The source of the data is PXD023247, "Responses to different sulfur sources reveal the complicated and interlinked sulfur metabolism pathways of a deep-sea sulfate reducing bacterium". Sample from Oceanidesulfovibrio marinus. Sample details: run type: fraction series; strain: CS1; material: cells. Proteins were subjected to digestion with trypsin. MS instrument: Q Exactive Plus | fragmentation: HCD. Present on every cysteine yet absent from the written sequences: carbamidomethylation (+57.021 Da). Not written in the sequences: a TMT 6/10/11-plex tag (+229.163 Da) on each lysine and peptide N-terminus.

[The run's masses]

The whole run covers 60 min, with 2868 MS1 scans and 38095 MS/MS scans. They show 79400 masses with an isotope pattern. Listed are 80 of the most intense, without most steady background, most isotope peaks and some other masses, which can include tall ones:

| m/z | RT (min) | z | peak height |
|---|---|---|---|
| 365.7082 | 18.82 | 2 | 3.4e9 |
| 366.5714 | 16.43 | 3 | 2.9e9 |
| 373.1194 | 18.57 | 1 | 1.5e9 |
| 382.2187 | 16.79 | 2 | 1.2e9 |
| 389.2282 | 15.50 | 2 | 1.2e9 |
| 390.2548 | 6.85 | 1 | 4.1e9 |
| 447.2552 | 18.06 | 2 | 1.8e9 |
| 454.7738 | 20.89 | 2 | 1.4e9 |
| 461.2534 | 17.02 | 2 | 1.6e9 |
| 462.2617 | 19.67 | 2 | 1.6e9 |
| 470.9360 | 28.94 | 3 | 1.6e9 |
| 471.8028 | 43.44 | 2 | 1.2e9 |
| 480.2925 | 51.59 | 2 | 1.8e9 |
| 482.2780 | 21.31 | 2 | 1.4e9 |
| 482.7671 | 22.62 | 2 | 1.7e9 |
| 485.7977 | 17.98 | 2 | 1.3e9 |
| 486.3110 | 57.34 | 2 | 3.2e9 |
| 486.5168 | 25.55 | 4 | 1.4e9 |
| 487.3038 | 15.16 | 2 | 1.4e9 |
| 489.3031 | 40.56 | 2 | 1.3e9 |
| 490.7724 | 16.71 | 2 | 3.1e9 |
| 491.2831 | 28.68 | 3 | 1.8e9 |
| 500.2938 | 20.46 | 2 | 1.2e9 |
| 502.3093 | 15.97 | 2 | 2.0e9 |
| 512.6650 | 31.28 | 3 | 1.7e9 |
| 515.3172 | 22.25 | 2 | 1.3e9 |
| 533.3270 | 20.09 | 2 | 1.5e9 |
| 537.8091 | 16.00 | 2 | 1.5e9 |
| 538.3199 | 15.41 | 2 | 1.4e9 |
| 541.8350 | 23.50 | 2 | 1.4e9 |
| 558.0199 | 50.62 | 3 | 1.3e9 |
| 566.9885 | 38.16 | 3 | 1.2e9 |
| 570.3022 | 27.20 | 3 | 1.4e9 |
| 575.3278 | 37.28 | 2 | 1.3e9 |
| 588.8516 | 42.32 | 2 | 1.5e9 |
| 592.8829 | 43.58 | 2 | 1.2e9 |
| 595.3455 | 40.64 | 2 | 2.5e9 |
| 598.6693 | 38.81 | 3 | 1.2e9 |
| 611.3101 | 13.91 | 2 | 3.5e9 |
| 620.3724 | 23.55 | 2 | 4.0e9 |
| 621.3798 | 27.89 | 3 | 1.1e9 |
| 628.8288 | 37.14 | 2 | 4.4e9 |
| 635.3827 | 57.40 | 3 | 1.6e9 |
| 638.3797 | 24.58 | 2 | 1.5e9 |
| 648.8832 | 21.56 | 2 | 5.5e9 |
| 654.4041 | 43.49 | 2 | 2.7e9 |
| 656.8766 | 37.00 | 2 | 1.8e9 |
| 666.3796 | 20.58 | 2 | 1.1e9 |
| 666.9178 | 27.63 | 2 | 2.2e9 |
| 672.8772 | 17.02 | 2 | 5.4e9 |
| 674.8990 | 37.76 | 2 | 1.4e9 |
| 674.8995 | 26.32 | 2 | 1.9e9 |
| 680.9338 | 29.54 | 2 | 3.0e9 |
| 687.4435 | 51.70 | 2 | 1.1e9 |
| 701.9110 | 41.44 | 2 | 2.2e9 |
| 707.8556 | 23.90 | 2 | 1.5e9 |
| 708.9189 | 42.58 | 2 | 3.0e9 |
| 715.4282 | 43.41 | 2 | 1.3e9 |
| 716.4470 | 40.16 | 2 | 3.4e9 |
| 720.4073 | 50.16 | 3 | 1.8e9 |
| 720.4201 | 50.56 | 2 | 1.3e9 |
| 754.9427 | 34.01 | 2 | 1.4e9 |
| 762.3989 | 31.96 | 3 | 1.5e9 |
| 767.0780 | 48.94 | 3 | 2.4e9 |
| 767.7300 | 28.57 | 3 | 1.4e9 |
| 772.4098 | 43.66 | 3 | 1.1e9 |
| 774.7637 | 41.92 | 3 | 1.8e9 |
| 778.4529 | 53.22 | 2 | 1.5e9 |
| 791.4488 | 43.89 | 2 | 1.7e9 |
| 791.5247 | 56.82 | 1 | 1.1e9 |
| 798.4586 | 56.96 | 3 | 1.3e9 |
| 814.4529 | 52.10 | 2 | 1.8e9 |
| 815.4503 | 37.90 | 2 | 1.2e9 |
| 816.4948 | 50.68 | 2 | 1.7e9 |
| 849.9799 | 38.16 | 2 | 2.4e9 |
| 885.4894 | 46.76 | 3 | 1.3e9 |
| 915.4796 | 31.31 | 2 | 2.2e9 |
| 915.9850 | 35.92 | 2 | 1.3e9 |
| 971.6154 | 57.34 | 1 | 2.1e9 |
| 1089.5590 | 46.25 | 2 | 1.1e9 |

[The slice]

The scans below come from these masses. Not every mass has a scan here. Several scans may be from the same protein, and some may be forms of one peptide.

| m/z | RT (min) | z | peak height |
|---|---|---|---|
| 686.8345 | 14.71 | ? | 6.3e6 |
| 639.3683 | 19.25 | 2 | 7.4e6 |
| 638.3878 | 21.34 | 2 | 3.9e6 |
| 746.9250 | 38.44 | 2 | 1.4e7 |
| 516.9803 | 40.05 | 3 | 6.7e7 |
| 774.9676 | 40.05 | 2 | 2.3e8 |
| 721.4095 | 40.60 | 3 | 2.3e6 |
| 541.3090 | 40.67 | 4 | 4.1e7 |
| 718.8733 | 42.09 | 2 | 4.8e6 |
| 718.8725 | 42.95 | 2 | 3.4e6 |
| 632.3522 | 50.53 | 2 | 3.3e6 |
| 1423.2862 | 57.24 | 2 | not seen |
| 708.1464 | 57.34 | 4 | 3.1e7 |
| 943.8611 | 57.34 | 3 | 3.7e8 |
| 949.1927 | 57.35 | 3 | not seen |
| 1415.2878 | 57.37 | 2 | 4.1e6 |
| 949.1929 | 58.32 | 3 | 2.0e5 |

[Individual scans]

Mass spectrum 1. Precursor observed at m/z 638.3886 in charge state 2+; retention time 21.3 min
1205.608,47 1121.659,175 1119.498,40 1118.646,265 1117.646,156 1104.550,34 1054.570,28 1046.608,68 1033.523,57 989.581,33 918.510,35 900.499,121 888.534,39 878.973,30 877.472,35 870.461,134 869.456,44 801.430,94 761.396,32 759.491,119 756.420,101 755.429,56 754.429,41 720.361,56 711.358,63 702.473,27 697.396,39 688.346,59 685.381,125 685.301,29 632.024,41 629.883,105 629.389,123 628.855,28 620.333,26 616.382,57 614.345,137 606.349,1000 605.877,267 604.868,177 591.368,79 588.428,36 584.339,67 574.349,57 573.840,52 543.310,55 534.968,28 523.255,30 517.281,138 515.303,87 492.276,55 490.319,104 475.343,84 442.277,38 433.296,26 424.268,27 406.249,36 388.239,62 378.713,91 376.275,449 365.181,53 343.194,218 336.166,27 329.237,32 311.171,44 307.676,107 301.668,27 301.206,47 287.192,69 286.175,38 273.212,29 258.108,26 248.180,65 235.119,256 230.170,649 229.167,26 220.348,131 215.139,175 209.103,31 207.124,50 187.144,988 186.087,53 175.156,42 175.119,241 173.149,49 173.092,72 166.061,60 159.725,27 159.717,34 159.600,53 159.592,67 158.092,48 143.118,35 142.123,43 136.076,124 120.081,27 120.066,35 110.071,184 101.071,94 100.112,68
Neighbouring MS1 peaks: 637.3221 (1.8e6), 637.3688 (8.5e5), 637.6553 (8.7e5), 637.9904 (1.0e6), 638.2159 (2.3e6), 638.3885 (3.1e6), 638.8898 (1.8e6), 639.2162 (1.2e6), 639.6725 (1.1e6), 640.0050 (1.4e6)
Interpretation: GTQ(+0.98)GNLVK
Confidence: almost certain, 99%
Runners-up: none close
What each peak is: {"intact tag": 230.170, "b1": 287.192, "y1": 376.275, "b2": 388.239, "y2": 475.343, "b3": 517.281, "y3": 588.428, "b5": 688.346, "y4": 702.473, "y5": 759.491, "b6": 801.430, "y6": 888.534, "b7": 900.499, "y7": 989.581}

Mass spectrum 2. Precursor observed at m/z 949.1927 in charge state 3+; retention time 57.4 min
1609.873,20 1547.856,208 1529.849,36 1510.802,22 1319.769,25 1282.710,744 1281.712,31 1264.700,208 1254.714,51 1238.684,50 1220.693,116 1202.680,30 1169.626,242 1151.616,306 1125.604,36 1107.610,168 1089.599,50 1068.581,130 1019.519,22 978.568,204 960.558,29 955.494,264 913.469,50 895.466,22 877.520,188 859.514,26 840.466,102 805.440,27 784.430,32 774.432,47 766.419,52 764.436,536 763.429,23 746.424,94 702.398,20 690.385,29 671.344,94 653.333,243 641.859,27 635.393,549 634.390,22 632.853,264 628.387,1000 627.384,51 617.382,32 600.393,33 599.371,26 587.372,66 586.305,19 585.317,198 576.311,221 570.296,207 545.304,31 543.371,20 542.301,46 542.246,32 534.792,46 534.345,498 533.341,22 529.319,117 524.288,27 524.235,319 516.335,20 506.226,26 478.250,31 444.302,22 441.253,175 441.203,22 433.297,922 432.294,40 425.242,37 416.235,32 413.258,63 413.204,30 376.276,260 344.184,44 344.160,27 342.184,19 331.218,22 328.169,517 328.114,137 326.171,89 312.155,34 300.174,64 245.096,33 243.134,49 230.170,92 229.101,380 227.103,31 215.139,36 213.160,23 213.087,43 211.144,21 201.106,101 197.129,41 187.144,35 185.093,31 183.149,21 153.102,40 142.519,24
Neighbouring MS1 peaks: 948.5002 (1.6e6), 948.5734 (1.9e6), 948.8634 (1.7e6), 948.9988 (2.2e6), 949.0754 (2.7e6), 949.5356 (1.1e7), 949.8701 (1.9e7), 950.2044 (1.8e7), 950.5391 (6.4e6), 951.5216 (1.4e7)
Interpretation: GELVPDDITIPM(+15.99)VLETLETTGK
Confidence: almost certain, 99%
Runners-up: none close
What each peak is: {"internal IP-CO": 183.149, "internal PD-CO": 185.093, "internal IT-CO": 187.144, "internal VP": 197.129, "internal IP": 211.144, "internal PD": 213.087, "internal LV": 213.160, "internal IT": 215.139, "intact tag": 230.170, "internal EL": 243.134, "internal PM(+15.99)": 245.096, "internal VPD": 312.155, "internal LET-H2O": 326.171, "internal PDD": 328.114, "internal LET": 344.184, "y1": 376.276, "b2": 416.235, "internal LVPD": 425.242, "y2": 433.297, "y3-H2O": 516.335, "b3": 529.319, "y3": 534.345, "internal PDDIT": 542.246, "y8-H2O 2+": 545.304, "a4": 600.393, "y4-H2O": 617.382, "b4": 628.387, "y4": 635.393, "y5-H2O": 746.424, "y5": 764.436, "b6": 840.466, "y6-H2O": 859.514, "y6": 877.520, "b7": 955.494, "y7-H2O": 960.558, "y7": 978.568, "b8": 1068.581, "y8-H2O": 1089.599, "y8": 1107.610, "b9-H2O": 1151.616, "b9": 1169.626, "y9-H2O": 1202.680, "y9": 1220.693, "a10": 1254.714, "b10-H2O": 1264.700, "b10": 1282.710, "y10": 1319.769}

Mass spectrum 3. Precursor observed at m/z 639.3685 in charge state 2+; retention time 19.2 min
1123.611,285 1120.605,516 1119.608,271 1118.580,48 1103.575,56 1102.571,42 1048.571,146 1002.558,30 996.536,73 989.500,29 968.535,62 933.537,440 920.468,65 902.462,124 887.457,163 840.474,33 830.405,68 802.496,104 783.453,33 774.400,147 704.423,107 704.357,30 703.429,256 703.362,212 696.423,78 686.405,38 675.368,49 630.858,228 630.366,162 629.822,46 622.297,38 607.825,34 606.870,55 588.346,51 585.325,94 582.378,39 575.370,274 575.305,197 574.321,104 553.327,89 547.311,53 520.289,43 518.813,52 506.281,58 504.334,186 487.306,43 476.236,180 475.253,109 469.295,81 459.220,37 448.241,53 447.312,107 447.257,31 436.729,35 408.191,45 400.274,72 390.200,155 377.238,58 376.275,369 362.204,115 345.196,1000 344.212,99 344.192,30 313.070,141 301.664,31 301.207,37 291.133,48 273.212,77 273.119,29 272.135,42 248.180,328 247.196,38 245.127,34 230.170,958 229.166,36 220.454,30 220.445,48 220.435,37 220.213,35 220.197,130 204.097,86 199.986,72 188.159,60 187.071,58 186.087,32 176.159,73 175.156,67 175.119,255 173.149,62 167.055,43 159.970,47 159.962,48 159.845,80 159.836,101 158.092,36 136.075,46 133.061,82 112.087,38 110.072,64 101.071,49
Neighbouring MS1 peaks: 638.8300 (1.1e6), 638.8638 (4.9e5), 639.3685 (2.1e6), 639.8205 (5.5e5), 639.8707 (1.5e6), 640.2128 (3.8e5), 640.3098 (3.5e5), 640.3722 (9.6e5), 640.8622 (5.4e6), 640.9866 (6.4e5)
Interpretation: N(+0.98)MVQAQK
Confidence: almost certain, 99%
Runners-up: none close
What each peak is: {"immonium Q": 101.071, "intact tag": 230.170, "b1": 345.196, "y1": 376.275, "a2": 448.241, "b2": 476.236, "y2-NH3": 487.306, "y2": 504.334, "a3": 547.311, "b3": 575.305, "y3": 575.370, "parent-H2O 2+": 630.366, "parent-NH3 2+": 630.858, "a4": 675.368, "y4-NH3": 686.405, "b4": 703.362, "y4": 703.429, "b5": 774.400, "y5": 802.496, "b6": 902.462, "y6": 933.537}

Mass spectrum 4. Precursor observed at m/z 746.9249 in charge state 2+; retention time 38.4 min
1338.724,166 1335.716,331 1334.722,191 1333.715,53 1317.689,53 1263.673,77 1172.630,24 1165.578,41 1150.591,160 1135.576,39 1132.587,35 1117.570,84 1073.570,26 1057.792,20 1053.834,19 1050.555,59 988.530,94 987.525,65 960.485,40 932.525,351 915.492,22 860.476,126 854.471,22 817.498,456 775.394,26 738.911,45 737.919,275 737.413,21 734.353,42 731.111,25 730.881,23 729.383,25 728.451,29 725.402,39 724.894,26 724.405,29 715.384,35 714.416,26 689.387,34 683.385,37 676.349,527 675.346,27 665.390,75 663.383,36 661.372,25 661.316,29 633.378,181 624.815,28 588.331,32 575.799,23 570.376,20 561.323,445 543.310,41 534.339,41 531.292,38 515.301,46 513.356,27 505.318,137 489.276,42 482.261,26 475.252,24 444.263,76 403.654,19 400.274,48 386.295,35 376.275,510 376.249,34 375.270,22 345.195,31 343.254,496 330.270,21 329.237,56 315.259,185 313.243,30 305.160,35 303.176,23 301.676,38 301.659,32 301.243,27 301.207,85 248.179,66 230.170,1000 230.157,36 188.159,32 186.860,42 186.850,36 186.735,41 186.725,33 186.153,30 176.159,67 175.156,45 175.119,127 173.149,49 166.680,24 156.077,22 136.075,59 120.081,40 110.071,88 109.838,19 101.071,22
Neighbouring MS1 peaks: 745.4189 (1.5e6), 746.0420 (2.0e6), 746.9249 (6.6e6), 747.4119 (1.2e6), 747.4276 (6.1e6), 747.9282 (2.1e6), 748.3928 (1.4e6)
Interpretation: LW(+31.99)DALQEK
Confidence: highly likely, 90%
Runners-up: none close
What each peak is: {"immonium Q": 101.071, "intact tag": 230.170, "a1": 315.259, "b1": 343.254, "y1": 376.275, "y2": 505.318, "b2-H2O": 543.310, "b2": 561.323, "y7 2+": 575.799, "y3": 633.378, "b3": 676.349, "y4-H2O": 728.451, "b4-H2O": 729.383, "parent-H2O 2+": 737.919, "y5": 817.498, "b5": 860.476, "y6-NH3": 915.492, "y6": 932.525, "b6": 988.530, "b7": 1117.570, "y7-H2O": 1132.587, "y7": 1150.591}

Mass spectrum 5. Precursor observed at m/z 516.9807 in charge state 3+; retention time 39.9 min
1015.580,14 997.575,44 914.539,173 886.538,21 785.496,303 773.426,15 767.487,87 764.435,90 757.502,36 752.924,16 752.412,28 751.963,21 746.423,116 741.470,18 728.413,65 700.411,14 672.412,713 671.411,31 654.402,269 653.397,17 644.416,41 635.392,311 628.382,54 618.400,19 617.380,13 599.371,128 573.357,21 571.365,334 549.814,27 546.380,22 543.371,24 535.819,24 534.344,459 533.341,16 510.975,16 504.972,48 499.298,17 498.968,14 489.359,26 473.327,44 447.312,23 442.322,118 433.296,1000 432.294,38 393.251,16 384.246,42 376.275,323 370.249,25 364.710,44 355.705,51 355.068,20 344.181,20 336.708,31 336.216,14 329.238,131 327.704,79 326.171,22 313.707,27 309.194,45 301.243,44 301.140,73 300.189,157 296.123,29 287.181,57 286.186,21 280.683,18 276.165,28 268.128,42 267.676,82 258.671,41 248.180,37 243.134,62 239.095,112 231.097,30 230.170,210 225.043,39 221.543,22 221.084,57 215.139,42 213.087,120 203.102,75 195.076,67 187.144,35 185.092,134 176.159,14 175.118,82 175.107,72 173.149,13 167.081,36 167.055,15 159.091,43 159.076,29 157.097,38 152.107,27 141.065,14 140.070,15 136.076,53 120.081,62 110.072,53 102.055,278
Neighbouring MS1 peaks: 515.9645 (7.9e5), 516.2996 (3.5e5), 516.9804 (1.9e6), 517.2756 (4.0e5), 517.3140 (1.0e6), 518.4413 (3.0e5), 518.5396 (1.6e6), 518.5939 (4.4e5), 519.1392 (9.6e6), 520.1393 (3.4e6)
Relative to scan 2, the neutral mass is about 1296.64 Da lighter. Shared peaks include scan 2's y1, y2, y3, y4 and y5.
Interpretation: VLETLETTGK
Confidence: almost certain, 99%
Runners-up: none close
What each peak is: {"immonium E": 102.055, "internal TG-H2O": 141.065, "internal TG": 159.076, "internal TT-CO": 175.107, "internal TT-H2O": 185.092, "internal TL-CO": 187.144, "internal TT": 203.102, "internal ET-H2O": 213.087, "internal TL": 215.139, "intact tag": 230.170, "internal ET": 231.097, "internal LE": 243.134, "y3-H2O 2+": 258.671, "y3 2+": 267.676, "a1": 301.243, "y4-H2O 2+": 309.194, "internal LET-H2O": 326.171, "b1": 329.238, "internal LET": 344.181, "y1": 376.275, "y2": 433.296, "b2": 442.322, "parent-H2O 3+": 510.975, "y3": 534.344, "a3": 543.371, "b3": 571.365, "y4-H2O": 617.380, "y4": 635.392, "a4": 644.416, "b4-H2O": 654.402, "b4": 672.412, "y5-H2O": 746.423, "a5": 757.502, "y5": 764.435, "b5-H2O": 767.487, "b5": 785.496, "a6": 886.538, "b6": 914.539, "b7-H2O": 997.575, "b7": 1015.580}

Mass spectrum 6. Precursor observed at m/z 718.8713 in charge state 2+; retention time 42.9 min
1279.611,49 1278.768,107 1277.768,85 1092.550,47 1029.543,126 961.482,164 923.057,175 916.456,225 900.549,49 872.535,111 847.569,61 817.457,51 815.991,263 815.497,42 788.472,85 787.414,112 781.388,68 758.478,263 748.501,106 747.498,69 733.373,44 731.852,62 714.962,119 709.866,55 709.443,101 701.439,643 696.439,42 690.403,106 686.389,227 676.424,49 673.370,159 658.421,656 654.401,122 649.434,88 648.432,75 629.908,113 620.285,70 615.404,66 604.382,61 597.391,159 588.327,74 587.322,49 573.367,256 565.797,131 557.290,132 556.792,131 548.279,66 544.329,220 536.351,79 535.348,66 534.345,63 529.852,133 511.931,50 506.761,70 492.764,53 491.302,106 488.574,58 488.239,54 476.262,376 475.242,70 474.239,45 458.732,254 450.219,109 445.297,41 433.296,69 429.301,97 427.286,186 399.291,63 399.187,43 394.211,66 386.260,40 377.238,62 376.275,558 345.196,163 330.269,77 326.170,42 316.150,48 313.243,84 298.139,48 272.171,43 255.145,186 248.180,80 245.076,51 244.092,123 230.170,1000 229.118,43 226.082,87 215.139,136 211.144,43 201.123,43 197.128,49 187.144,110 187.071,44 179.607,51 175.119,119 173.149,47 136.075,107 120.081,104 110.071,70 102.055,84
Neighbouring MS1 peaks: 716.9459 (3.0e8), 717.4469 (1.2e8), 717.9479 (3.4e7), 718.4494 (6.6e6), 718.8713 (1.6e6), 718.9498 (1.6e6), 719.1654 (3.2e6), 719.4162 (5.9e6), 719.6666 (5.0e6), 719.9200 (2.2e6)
Interpretation: DGW(+31.99)LLDGFPR
Confidence: about even, 40%
Runners-up: something else [about even, 60%]
What each peak is: {"immonium F": 120.081, "y1": 175.119, "intact tag": 230.170, "y2-NH3": 255.145, "y2": 272.171, "b1": 345.196, "y4": 476.262, "b3": 620.285, "parent-H2O 2+": 709.866, "b4": 733.373, "y7": 817.457, "b6": 961.482, "y9": 1092.550}

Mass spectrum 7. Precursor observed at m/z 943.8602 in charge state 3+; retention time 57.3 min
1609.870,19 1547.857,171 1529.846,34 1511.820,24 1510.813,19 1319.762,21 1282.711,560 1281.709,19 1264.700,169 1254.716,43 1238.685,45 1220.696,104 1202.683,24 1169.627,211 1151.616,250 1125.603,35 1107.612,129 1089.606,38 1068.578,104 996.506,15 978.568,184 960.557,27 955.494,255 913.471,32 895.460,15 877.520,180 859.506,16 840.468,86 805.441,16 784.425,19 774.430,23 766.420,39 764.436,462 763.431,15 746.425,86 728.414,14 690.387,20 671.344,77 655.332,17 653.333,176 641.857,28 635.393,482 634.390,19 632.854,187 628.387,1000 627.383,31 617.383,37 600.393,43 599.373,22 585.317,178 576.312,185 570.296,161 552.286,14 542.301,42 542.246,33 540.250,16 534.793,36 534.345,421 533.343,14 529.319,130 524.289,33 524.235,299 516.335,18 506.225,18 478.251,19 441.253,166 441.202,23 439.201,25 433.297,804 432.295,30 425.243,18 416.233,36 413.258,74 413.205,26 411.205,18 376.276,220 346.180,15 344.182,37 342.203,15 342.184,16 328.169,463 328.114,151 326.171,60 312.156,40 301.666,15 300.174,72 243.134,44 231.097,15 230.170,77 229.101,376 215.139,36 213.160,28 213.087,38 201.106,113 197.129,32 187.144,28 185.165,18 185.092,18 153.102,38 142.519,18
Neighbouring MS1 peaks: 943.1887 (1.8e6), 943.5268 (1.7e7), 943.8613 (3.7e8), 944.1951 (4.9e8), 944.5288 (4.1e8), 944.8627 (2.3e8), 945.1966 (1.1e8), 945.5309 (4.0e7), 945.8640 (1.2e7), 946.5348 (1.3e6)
Relative to scan 2, the neutral mass is about 16.00 Da lighter. Recurring here: scan 2's y3, y4, y5, y6, y7, y8, y9 and y10.
Interpretation: GELVPDDITIPMVLETLETTGK
Confidence: almost certain, 99%
Runners-up: none close
What each peak is: {"internal PD-CO": 185.092, "internal LV-CO": 185.165, "internal IT-CO": 187.144, "internal VP": 197.129, "internal PM-CO": 201.106, "internal PD": 213.087, "internal LV": 213.160, "internal IT": 215.139, "internal PM": 229.101, "intact tag": 230.170, "internal ET": 231.097, "internal EL": 243.134, "internal VPD": 312.156, "internal LET-H2O": 326.171, "internal PDD": 328.114, "internal PMV": 328.169, "internal IPM": 342.184, "internal ELV": 342.203, "internal LET": 344.182, "y1": 376.276, "b2": 416.233, "internal LVPD": 425.243, "y2": 433.297, "internal IPMV": 441.253, "y3-H2O": 516.335, "b3": 529.319, "y3": 534.345, "internal PDDIT": 542.246, "internal PMVLE": 570.296, "a4": 600.393, "y4-H2O": 617.383, "b4": 628.387, "y4": 635.393, "internal PDDITI": 655.332, "internal PMVLET": 671.344, "y5-H2O": 746.425, "y5": 764.436, "y12 2+": 774.430, "b6": 840.468, "y6-H2O": 859.506, "y6": 877.520, "b7": 955.494, "y7-H2O": 960.557, "y7": 978.568, "b8": 1068.578, "y8-H2O": 1089.606, "y8": 1107.612, "b9-H2O": 1151.616, "b9": 1169.627, "y9-H2O": 1202.683, "y9": 1220.696, "a10": 1254.716, "b10-H2O": 1264.700, "b10": 1282.711, "y10": 1319.762, "b12": 1510.813, "b12 iso1": 1511.820, "y12-H2O": 1529.846, "y12": 1547.857, "b13": 1609.870}

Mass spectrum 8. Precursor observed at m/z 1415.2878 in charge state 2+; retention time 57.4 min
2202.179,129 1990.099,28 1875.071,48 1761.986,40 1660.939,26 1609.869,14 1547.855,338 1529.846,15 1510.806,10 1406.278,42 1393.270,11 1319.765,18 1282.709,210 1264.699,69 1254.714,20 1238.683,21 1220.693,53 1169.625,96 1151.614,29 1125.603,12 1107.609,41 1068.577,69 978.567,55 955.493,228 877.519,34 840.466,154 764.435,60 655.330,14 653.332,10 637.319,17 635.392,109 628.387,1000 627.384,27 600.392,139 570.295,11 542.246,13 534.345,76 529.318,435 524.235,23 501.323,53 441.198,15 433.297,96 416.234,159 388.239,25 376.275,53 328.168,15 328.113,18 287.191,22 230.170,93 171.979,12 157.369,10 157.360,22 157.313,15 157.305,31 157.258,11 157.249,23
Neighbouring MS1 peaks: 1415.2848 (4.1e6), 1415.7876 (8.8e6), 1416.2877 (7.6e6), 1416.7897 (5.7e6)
The same neutral mass as scan 7, in a different charge state and at about the same time. Recurring here: that scan's y4, y5, y6, y7, y8, y9, y10 and y12.
Interpretation: GELVPDDITIPMVLETLETTGK
Confidence: almost certain, 99%
Runners-up: none close
What each peak is: {"intact tag": 230.170, "b1": 287.191, "internal PDD": 328.113, "internal PMV": 328.168, "y1": 376.275, "a2": 388.239, "b2": 416.234, "y2": 433.297, "internal PDDI": 441.198, "a3": 501.323, "b3": 529.318, "y3": 534.345, "internal PDDIT": 542.246, "internal PMVLE": 570.295, "a4": 600.392, "b4": 628.387, "y4": 635.392, "internal PDDITI": 655.330, "y5": 764.435, "b6": 840.466, "y6": 877.519, "b7": 955.493, "y7": 978.567, "b8": 1068.577, "y8": 1107.609, "b9-H2O": 1151.614, "b9": 1169.625, "y9": 1220.693, "a10": 1254.714, "b10-H2O": 1264.699, "b10": 1282.709, "y10": 1319.765, "parent-H2O 2+": 1406.278, "b12": 1510.806, "y12-H2O": 1529.846, "y12": 1547.855, "b13": 1609.869, "y13": 1660.939, "y14": 1761.986, "y15": 1875.071, "y16": 1990.099, "y18": 2202.179}

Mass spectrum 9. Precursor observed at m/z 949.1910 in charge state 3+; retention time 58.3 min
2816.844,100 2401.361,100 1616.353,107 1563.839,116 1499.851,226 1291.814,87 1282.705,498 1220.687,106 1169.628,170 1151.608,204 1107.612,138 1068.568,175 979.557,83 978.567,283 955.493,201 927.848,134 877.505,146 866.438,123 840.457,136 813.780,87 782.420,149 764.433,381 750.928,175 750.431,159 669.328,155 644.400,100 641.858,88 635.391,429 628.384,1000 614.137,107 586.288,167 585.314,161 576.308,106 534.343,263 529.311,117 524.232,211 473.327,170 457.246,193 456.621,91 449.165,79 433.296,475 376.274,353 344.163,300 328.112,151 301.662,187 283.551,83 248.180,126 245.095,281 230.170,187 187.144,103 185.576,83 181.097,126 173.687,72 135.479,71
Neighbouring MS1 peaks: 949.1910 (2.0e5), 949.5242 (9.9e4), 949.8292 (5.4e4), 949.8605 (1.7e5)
The same precursor as scan 2. The peaks in common include that scan's y2, y3, y4, y5, y6, y7, y8 and y9.
Interpretation: GELVPDDITIPM(+15.99)VLETLETTGK
Confidence: almost certain, 99%
Runners-up: none close
What each peak is: {"intact tag": 230.170, "internal PM(+15.99)": 245.095, "internal PDD": 328.112, "internal PM(+15.99)V": 344.163, "y1": 376.274, "y2": 433.296, "internal IPM(+15.99)V": 457.246, "b3": 529.311, "y3": 534.343, "internal PM(+15.99)VLE": 586.288, "b4": 628.384, "y4": 635.391, "y12-CH4SO 2+": 750.431, "y12-CH4SO 2+ iso1": 750.928, "y5": 764.433, "y12 2+": 782.420, "b6": 840.457, "y6": 877.505, "parent-CH4SO 3+": 927.848, "b7": 955.493, "y7": 978.567, "b8": 1068.568, "y8": 1107.612, "b9-H2O": 1151.608, "b9": 1169.628, "y9": 1220.687, "b10": 1282.705, "y12-CH4SO": 1499.851, "y12": 1563.839}

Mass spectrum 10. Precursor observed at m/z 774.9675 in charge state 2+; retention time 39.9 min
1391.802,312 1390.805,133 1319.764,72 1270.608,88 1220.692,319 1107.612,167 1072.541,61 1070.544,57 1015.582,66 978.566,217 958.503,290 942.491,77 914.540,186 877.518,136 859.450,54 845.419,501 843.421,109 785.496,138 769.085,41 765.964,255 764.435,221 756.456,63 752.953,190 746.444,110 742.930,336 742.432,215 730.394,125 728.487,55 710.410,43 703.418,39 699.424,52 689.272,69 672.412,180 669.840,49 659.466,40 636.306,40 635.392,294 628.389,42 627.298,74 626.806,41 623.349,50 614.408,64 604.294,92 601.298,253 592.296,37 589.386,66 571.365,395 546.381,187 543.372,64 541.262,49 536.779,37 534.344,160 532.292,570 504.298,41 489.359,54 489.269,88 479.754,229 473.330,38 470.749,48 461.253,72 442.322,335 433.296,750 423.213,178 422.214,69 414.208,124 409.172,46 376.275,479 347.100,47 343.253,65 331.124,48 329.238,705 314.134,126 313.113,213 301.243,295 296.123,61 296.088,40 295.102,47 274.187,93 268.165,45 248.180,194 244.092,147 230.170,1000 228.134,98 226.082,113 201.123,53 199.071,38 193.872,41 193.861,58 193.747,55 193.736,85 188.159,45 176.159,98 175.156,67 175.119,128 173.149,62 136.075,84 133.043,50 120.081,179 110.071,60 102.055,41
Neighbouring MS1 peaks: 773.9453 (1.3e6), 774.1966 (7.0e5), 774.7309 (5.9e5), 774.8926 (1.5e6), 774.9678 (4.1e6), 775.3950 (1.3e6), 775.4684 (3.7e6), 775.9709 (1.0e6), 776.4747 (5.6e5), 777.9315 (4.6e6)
Same neutral mass as scan 5, in a different charge state and at about the same time. The peaks in common include that scan's b5, b6, b7, y1, y2, y3, y4 and y5.
Interpretation: VLETLETTGK
Confidence: almost certain, 99%
Runners-up: none close
What each peak is: {"immonium E": 102.055, "intact tag": 230.170, "a1": 301.243, "b1": 329.238, "y1": 376.275, "y2": 433.296, "b2": 442.322, "y3": 534.344, "a3": 543.372, "b3": 571.365, "y4": 635.392, "b4": 672.412, "y5": 764.435, "parent-H2O 2+": 765.964, "b5": 785.496, "y6": 877.518, "b6": 914.540, "y7": 978.566, "b7": 1015.582, "y8": 1107.612, "y9": 1220.692}

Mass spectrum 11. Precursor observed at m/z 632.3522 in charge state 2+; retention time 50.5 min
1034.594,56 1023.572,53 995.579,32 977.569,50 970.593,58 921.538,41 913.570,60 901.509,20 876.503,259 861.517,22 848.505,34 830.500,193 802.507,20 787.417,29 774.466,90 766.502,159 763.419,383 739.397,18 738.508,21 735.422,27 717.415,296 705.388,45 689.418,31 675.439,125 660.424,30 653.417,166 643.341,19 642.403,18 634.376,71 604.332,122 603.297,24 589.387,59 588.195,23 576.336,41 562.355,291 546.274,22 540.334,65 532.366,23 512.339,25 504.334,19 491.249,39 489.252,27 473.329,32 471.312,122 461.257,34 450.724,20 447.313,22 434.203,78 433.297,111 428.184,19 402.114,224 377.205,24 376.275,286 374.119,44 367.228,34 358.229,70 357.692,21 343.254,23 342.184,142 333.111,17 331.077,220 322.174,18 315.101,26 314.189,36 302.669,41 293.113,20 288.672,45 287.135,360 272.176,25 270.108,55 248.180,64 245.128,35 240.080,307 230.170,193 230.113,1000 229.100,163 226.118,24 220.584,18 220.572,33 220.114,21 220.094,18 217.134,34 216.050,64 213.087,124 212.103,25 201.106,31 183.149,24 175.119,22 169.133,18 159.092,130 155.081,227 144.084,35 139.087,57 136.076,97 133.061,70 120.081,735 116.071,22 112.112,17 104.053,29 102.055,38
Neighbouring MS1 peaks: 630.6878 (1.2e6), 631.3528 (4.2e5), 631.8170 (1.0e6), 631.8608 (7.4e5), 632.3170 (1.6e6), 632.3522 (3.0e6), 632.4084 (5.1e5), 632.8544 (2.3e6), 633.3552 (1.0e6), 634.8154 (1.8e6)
Interpretation: M(+15.99)NILIFGPN
Confidence: almost certain, 99%
Runners-up: none close
What each peak is: {"immonium M": 104.053, "immonium F": 120.081, "y1": 133.061, "y2-H2O": 212.103, "y2-NH3": 213.087, "y2": 230.113, "intact tag": 230.170, "y3-NH3": 270.108, "y3": 287.135, "b1": 377.205, "y4": 434.203, "b2": 491.249, "b3-CH4SO": 540.334, "a3": 576.336, "b3": 604.332, "y6-NH3": 643.341, "b4-CH4SO": 653.417, "a4": 689.418, "b4": 717.415, "b5-CH4SO": 766.502, "a5": 802.507, "b5": 830.500, "b6-CH4SO": 913.570, "b7-CH4SO": 970.593, "b6": 977.569, "b7": 1034.594}

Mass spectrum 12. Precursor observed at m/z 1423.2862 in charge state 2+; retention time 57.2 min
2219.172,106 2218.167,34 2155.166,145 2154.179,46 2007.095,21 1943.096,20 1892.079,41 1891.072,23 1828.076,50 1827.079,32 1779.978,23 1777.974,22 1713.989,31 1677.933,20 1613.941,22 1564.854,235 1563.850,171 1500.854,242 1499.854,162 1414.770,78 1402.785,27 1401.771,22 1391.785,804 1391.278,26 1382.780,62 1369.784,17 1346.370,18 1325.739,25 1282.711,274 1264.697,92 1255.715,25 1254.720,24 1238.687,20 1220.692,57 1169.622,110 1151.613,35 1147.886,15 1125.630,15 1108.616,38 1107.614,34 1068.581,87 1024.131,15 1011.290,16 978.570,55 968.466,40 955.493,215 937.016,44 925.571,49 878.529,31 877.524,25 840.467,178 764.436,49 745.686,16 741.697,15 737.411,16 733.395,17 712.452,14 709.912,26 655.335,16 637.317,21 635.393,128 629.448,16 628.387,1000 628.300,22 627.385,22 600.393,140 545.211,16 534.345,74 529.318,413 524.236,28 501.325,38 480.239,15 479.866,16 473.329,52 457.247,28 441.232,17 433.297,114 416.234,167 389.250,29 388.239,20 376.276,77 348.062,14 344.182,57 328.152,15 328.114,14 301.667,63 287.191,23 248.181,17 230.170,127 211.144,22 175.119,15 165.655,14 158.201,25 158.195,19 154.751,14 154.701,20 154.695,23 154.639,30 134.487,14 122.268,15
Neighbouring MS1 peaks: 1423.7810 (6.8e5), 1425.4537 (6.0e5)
Same neutral mass as scan 2, in a different charge state and at about the same time. The peaks in common include scan 2's y2, y3, y4, y5, y6, y7, y8 and y9.
Interpretation: GELVPDDITIPM(+15.99)VLETLETTGK
Confidence: almost certain, 99%
Runners-up: none close
What each peak is: {"internal IP": 211.144, "intact tag": 230.170, "b1": 287.191, "internal PDD": 328.114, "internal LET": 344.182, "y1": 376.276, "a2": 388.239, "b2": 416.234, "y2": 433.297, "internal IPM(+15.99)V": 457.247, "a3": 501.325, "b3": 529.318, "y3": 534.345, "a4": 600.393, "b4": 628.387, "y4": 635.393, "y5": 764.436, "b6": 840.467, "y6": 877.524, "b7": 955.493, "y7": 978.570, "b8": 1068.581, "y8": 1107.614, "y8 iso1": 1108.616, "b9-H2O": 1151.613, "b9": 1169.622, "y9": 1220.692, "a10": 1254.720, "a10 iso1": 1255.715, "b10-H2O": 1264.697, "b10": 1282.711, "parent-CH4SO 2+": 1391.278, "parent-NH3 2+": 1414.770, "y12-CH4SO": 1499.854, "y12-CH4SO iso1": 1500.854, "y12": 1563.850, "y12 iso1": 1564.854, "y14-CH4SO": 1713.989, "y14": 1777.974, "y15-CH4SO": 1827.079, "y15-CH4SO iso1": 1828.076, "y15": 1891.072, "y15 iso1": 1892.079, "y18-CH4SO": 2154.179, "y18": 2218.167}

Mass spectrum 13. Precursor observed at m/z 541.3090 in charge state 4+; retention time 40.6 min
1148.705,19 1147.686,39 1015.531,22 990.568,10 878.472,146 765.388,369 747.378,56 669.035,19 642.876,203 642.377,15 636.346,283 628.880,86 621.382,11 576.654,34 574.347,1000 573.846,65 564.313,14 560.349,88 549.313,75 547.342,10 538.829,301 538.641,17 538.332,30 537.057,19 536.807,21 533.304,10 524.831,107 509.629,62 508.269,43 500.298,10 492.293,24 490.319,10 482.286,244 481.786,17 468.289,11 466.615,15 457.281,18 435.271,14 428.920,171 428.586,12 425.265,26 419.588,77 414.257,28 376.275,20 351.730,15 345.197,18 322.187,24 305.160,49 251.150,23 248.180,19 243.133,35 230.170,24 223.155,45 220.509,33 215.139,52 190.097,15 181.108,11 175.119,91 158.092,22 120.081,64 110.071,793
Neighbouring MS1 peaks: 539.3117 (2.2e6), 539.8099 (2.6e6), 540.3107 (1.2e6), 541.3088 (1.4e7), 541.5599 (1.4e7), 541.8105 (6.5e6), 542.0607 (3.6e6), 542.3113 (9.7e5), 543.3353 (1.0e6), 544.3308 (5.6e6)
Interpretation: DKFNLAHIESGGIFR
Confidence: almost certain, 99%
Runners-up: none close
What each peak is: {"immonium H": 110.071, "immonium F": 120.081, "y1-NH3": 158.092, "y1": 175.119, "internal IE-CO": 215.139, "internal HI-CO": 223.155, "intact tag": 230.170, "internal IE": 243.133, "internal HI": 251.150, "y2-NH3": 305.160, "y2": 322.187, "b1": 345.197, "b2 2+": 351.730, "b3 2+": 425.265, "b7 3+": 428.920, "y3": 435.271, "b8 3+": 466.615, "b4 2+": 482.286, "y4": 492.293, "y9 2+": 508.269, "b9 3+": 509.629, "parent-H2O 4+": 536.807, "parent-NH3 4+": 537.057, "b10 3+": 538.641, "b5 2+": 538.829, "y5": 549.313, "b6 2+": 574.347, "b12 3+": 576.654, "y6": 636.346, "b7 2+": 642.876, "y7-H2O": 747.378, "y7": 765.388, "y8": 878.472, "y9": 1015.531, "b6": 1147.686}

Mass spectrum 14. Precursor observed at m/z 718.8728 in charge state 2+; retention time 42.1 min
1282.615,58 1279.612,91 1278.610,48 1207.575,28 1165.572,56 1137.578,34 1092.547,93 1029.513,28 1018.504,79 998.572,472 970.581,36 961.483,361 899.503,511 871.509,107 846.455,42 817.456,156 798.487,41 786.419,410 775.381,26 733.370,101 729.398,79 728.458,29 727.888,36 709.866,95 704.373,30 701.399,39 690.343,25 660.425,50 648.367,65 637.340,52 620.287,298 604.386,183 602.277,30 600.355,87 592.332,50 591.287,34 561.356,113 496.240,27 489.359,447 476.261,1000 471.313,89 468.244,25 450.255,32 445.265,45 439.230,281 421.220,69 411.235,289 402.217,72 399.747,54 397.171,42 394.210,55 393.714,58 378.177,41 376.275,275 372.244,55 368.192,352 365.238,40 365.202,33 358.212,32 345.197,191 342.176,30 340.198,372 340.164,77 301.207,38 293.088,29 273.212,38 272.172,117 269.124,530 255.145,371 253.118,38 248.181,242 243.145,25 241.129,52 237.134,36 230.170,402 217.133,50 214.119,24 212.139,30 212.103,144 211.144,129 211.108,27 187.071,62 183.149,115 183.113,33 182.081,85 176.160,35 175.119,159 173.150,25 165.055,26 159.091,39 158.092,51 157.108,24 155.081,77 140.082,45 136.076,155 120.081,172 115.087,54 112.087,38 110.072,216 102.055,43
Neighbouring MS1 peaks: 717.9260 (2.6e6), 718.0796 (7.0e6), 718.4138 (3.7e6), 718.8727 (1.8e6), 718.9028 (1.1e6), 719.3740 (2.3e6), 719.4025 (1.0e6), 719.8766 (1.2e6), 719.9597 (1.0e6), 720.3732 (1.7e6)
Interpretation: DGW(+31.99)LLDGFPR
Confidence: highly likely, 90%
Runners-up: none close
What each peak is: {"immonium R-NH3": 112.087, "immonium F": 120.081, "y1-H2O": 157.108, "y1-NH3": 158.092, "immonium W": 159.091, "y1": 175.119, "intact tag": 230.170, "y2-NH3": 255.145, "y2": 272.172, "b1": 345.197, "b2": 402.217, "y4": 476.261, "y5": 591.287, "b3-H2O": 602.277, "b3": 620.287, "y6": 704.373, "parent-H2O 2+": 709.866, "b4": 733.370, "y7": 817.456, "b5": 846.455, "b6": 961.483, "b7": 1018.504, "y9": 1092.547, "a8": 1137.578, "b8": 1165.572}

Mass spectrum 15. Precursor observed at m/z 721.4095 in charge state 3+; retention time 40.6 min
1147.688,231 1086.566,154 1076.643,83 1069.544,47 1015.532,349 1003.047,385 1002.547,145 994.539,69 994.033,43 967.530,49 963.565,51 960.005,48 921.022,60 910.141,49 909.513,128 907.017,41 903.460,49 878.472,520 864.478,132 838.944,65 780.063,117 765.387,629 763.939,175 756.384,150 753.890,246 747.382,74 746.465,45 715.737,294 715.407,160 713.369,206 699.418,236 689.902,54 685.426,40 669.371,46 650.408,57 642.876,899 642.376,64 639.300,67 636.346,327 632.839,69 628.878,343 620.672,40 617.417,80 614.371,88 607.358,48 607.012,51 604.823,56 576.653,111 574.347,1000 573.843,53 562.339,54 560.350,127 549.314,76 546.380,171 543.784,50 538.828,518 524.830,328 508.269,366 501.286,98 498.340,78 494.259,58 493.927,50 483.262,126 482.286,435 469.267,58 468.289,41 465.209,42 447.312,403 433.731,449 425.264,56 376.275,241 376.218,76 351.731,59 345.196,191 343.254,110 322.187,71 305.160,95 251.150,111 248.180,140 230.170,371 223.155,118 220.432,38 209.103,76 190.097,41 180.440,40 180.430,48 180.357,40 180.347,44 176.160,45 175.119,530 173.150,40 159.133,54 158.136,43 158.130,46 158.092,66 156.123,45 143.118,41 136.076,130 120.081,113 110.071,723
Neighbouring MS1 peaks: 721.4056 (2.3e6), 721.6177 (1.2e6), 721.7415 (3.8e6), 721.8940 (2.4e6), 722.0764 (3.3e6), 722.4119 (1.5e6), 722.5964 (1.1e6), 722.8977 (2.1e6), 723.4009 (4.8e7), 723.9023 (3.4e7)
The same neutral mass as scan 13, at another charge and at about the same time. Shared peaks include scan 13's y1, y2, y5, y6, y7, y8, y9 and y9 2+.
Interpretation: DKFNLAHIESGGIFR
Confidence: almost certain, 99%
Runners-up: none close
What each peak is: {"immonium H": 110.071, "immonium F": 120.081, "y1-NH3": 158.092, "y1": 175.119, "internal AH": 209.103, "internal HI-CO": 223.155, "intact tag": 230.170, "internal HI": 251.150, "y2-NH3": 305.160, "y2": 322.187, "b1": 345.196, "b2 2+": 351.731, "b3 2+": 425.264, "b4 2+": 482.286, "y9 2+": 508.269, "b5 2+": 538.828, "y10 2+": 543.784, "y5": 549.314, "b6 2+": 574.347, "y6": 636.346, "b7 2+": 642.876, "b2-NH3": 685.426, "b8 2+": 699.418, "parent-H2O 3+": 715.407, "parent-NH3 3+": 715.737, "y7-H2O": 747.382, "b9 2+": 763.939, "y7": 765.387, "b12 2+": 864.478, "y8": 878.472, "y14 2+": 909.513, "b13 2+": 921.022, "b4": 963.565, "y9": 1015.532, "y10-NH3": 1069.544, "b5": 1076.643, "y10": 1086.566, "b6": 1147.688}

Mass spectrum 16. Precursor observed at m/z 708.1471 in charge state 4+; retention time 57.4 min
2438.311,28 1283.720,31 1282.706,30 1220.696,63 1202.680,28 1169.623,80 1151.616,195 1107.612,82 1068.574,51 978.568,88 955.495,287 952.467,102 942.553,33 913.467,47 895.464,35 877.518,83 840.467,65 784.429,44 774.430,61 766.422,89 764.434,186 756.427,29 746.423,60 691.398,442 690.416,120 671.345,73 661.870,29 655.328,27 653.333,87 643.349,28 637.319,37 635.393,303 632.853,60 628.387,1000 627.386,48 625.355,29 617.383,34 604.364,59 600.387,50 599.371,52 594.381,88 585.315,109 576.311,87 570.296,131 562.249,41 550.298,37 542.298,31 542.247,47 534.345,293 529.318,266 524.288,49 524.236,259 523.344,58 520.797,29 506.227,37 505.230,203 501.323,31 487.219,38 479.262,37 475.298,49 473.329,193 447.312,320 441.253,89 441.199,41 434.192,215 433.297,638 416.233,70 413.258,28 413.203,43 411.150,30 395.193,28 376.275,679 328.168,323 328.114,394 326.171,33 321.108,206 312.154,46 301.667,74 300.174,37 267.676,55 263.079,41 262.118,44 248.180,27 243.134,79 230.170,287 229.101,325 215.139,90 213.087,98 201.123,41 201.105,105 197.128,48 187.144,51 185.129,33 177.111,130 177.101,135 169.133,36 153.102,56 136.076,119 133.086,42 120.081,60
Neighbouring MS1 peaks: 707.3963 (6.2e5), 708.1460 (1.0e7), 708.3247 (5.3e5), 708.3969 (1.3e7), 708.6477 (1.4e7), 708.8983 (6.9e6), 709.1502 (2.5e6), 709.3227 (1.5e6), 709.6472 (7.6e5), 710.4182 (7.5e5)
Same neutral mass as scan 7, in a different charge state and at about the same time. Recurring here: scan 7's y3, y4, y5, y6, y7, y8, y9 and y12 2+.
Interpretation: GELVPDDITIPMVLETLETTGK
Confidence: almost certain, 99%
Runners-up: none close
What each peak is: {"internal VP-CO": 169.133, "internal IT-CO": 187.144, "internal VP": 197.128, "internal PM-CO": 201.105, "internal PD": 213.087, "internal IT": 215.139, "internal PM": 229.101, "intact tag": 230.170, "internal EL": 243.134, "y3 2+": 267.676, "internal VPD": 312.154, "internal PDD": 328.114, "internal PMV": 328.168, "y1": 376.275, "b2": 416.233, "y2": 433.297, "internal PDDI": 441.199, "internal IPMV": 441.253, "a3": 501.323, "b3": 529.318, "y3": 534.345, "internal PDDIT": 542.247, "internal PMVLE": 570.296, "y4-H2O": 617.383, "b4": 628.387, "y4": 635.393, "internal PDDITI": 655.328, "internal PMVLET": 671.345, "y5-H2O": 746.423, "y5": 764.434, "y12 2+": 774.430, "b6": 840.467, "y6": 877.518, "b7": 955.495, "y7": 978.568, "b8": 1068.574, "y8": 1107.612, "b9-H2O": 1151.616, "b9": 1169.623, "y9-H2O": 1202.680, "y9": 1220.696, "b10": 1282.706, "b10 iso1": 1283.720}

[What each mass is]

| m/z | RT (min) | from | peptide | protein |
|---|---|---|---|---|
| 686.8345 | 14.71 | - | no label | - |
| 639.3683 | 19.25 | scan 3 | N(+0.98)MVQAQK | adk |
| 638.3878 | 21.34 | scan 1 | GTQ(+0.98)GNLVK | adk |
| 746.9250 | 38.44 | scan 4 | LW(+31.99)DALQEK | adk |
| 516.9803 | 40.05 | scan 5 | VLETLETTGK | adk |
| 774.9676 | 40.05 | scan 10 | VLETLETTGK | adk |
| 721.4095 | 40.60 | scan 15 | DKFNLAHIESGGIFR | adk |
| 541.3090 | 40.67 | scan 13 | DKFNLAHIESGGIFR | adk |
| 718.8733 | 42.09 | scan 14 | DGW(+31.99)LLDGFPR | adk |
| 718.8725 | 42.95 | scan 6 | DGW(+31.99)LLDGFPR (only a guess) | adk, if the peptide is right |
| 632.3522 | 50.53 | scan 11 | M(+15.99)NILIFGPN | adk |
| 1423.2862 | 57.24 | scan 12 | GELVPDDITIPM(+15.99)VLETLETTGK | adk |
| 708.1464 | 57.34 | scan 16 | GELVPDDITIPMVLETLETTGK | adk |
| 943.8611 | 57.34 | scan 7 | GELVPDDITIPMVLETLETTGK | adk |
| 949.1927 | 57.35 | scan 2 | GELVPDDITIPM(+15.99)VLETLETTGK | adk |
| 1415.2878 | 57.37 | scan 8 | GELVPDDITIPMVLETLETTGK | adk |
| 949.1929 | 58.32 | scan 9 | GELVPDDITIPM(+15.99)VLETLETTGK | adk |

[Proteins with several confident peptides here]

- Scans 1, 2, 3, 4, 5, 7, 8, 9, 10, 11, 12, 13, 14, 15 and 16: 8 peptides of Adenylate kinase (adk, A0A6P1ZIH6). These scans cover residues 1-9, 14-36 and 56-102 of its 223 residues. Scan 6 may belong here too.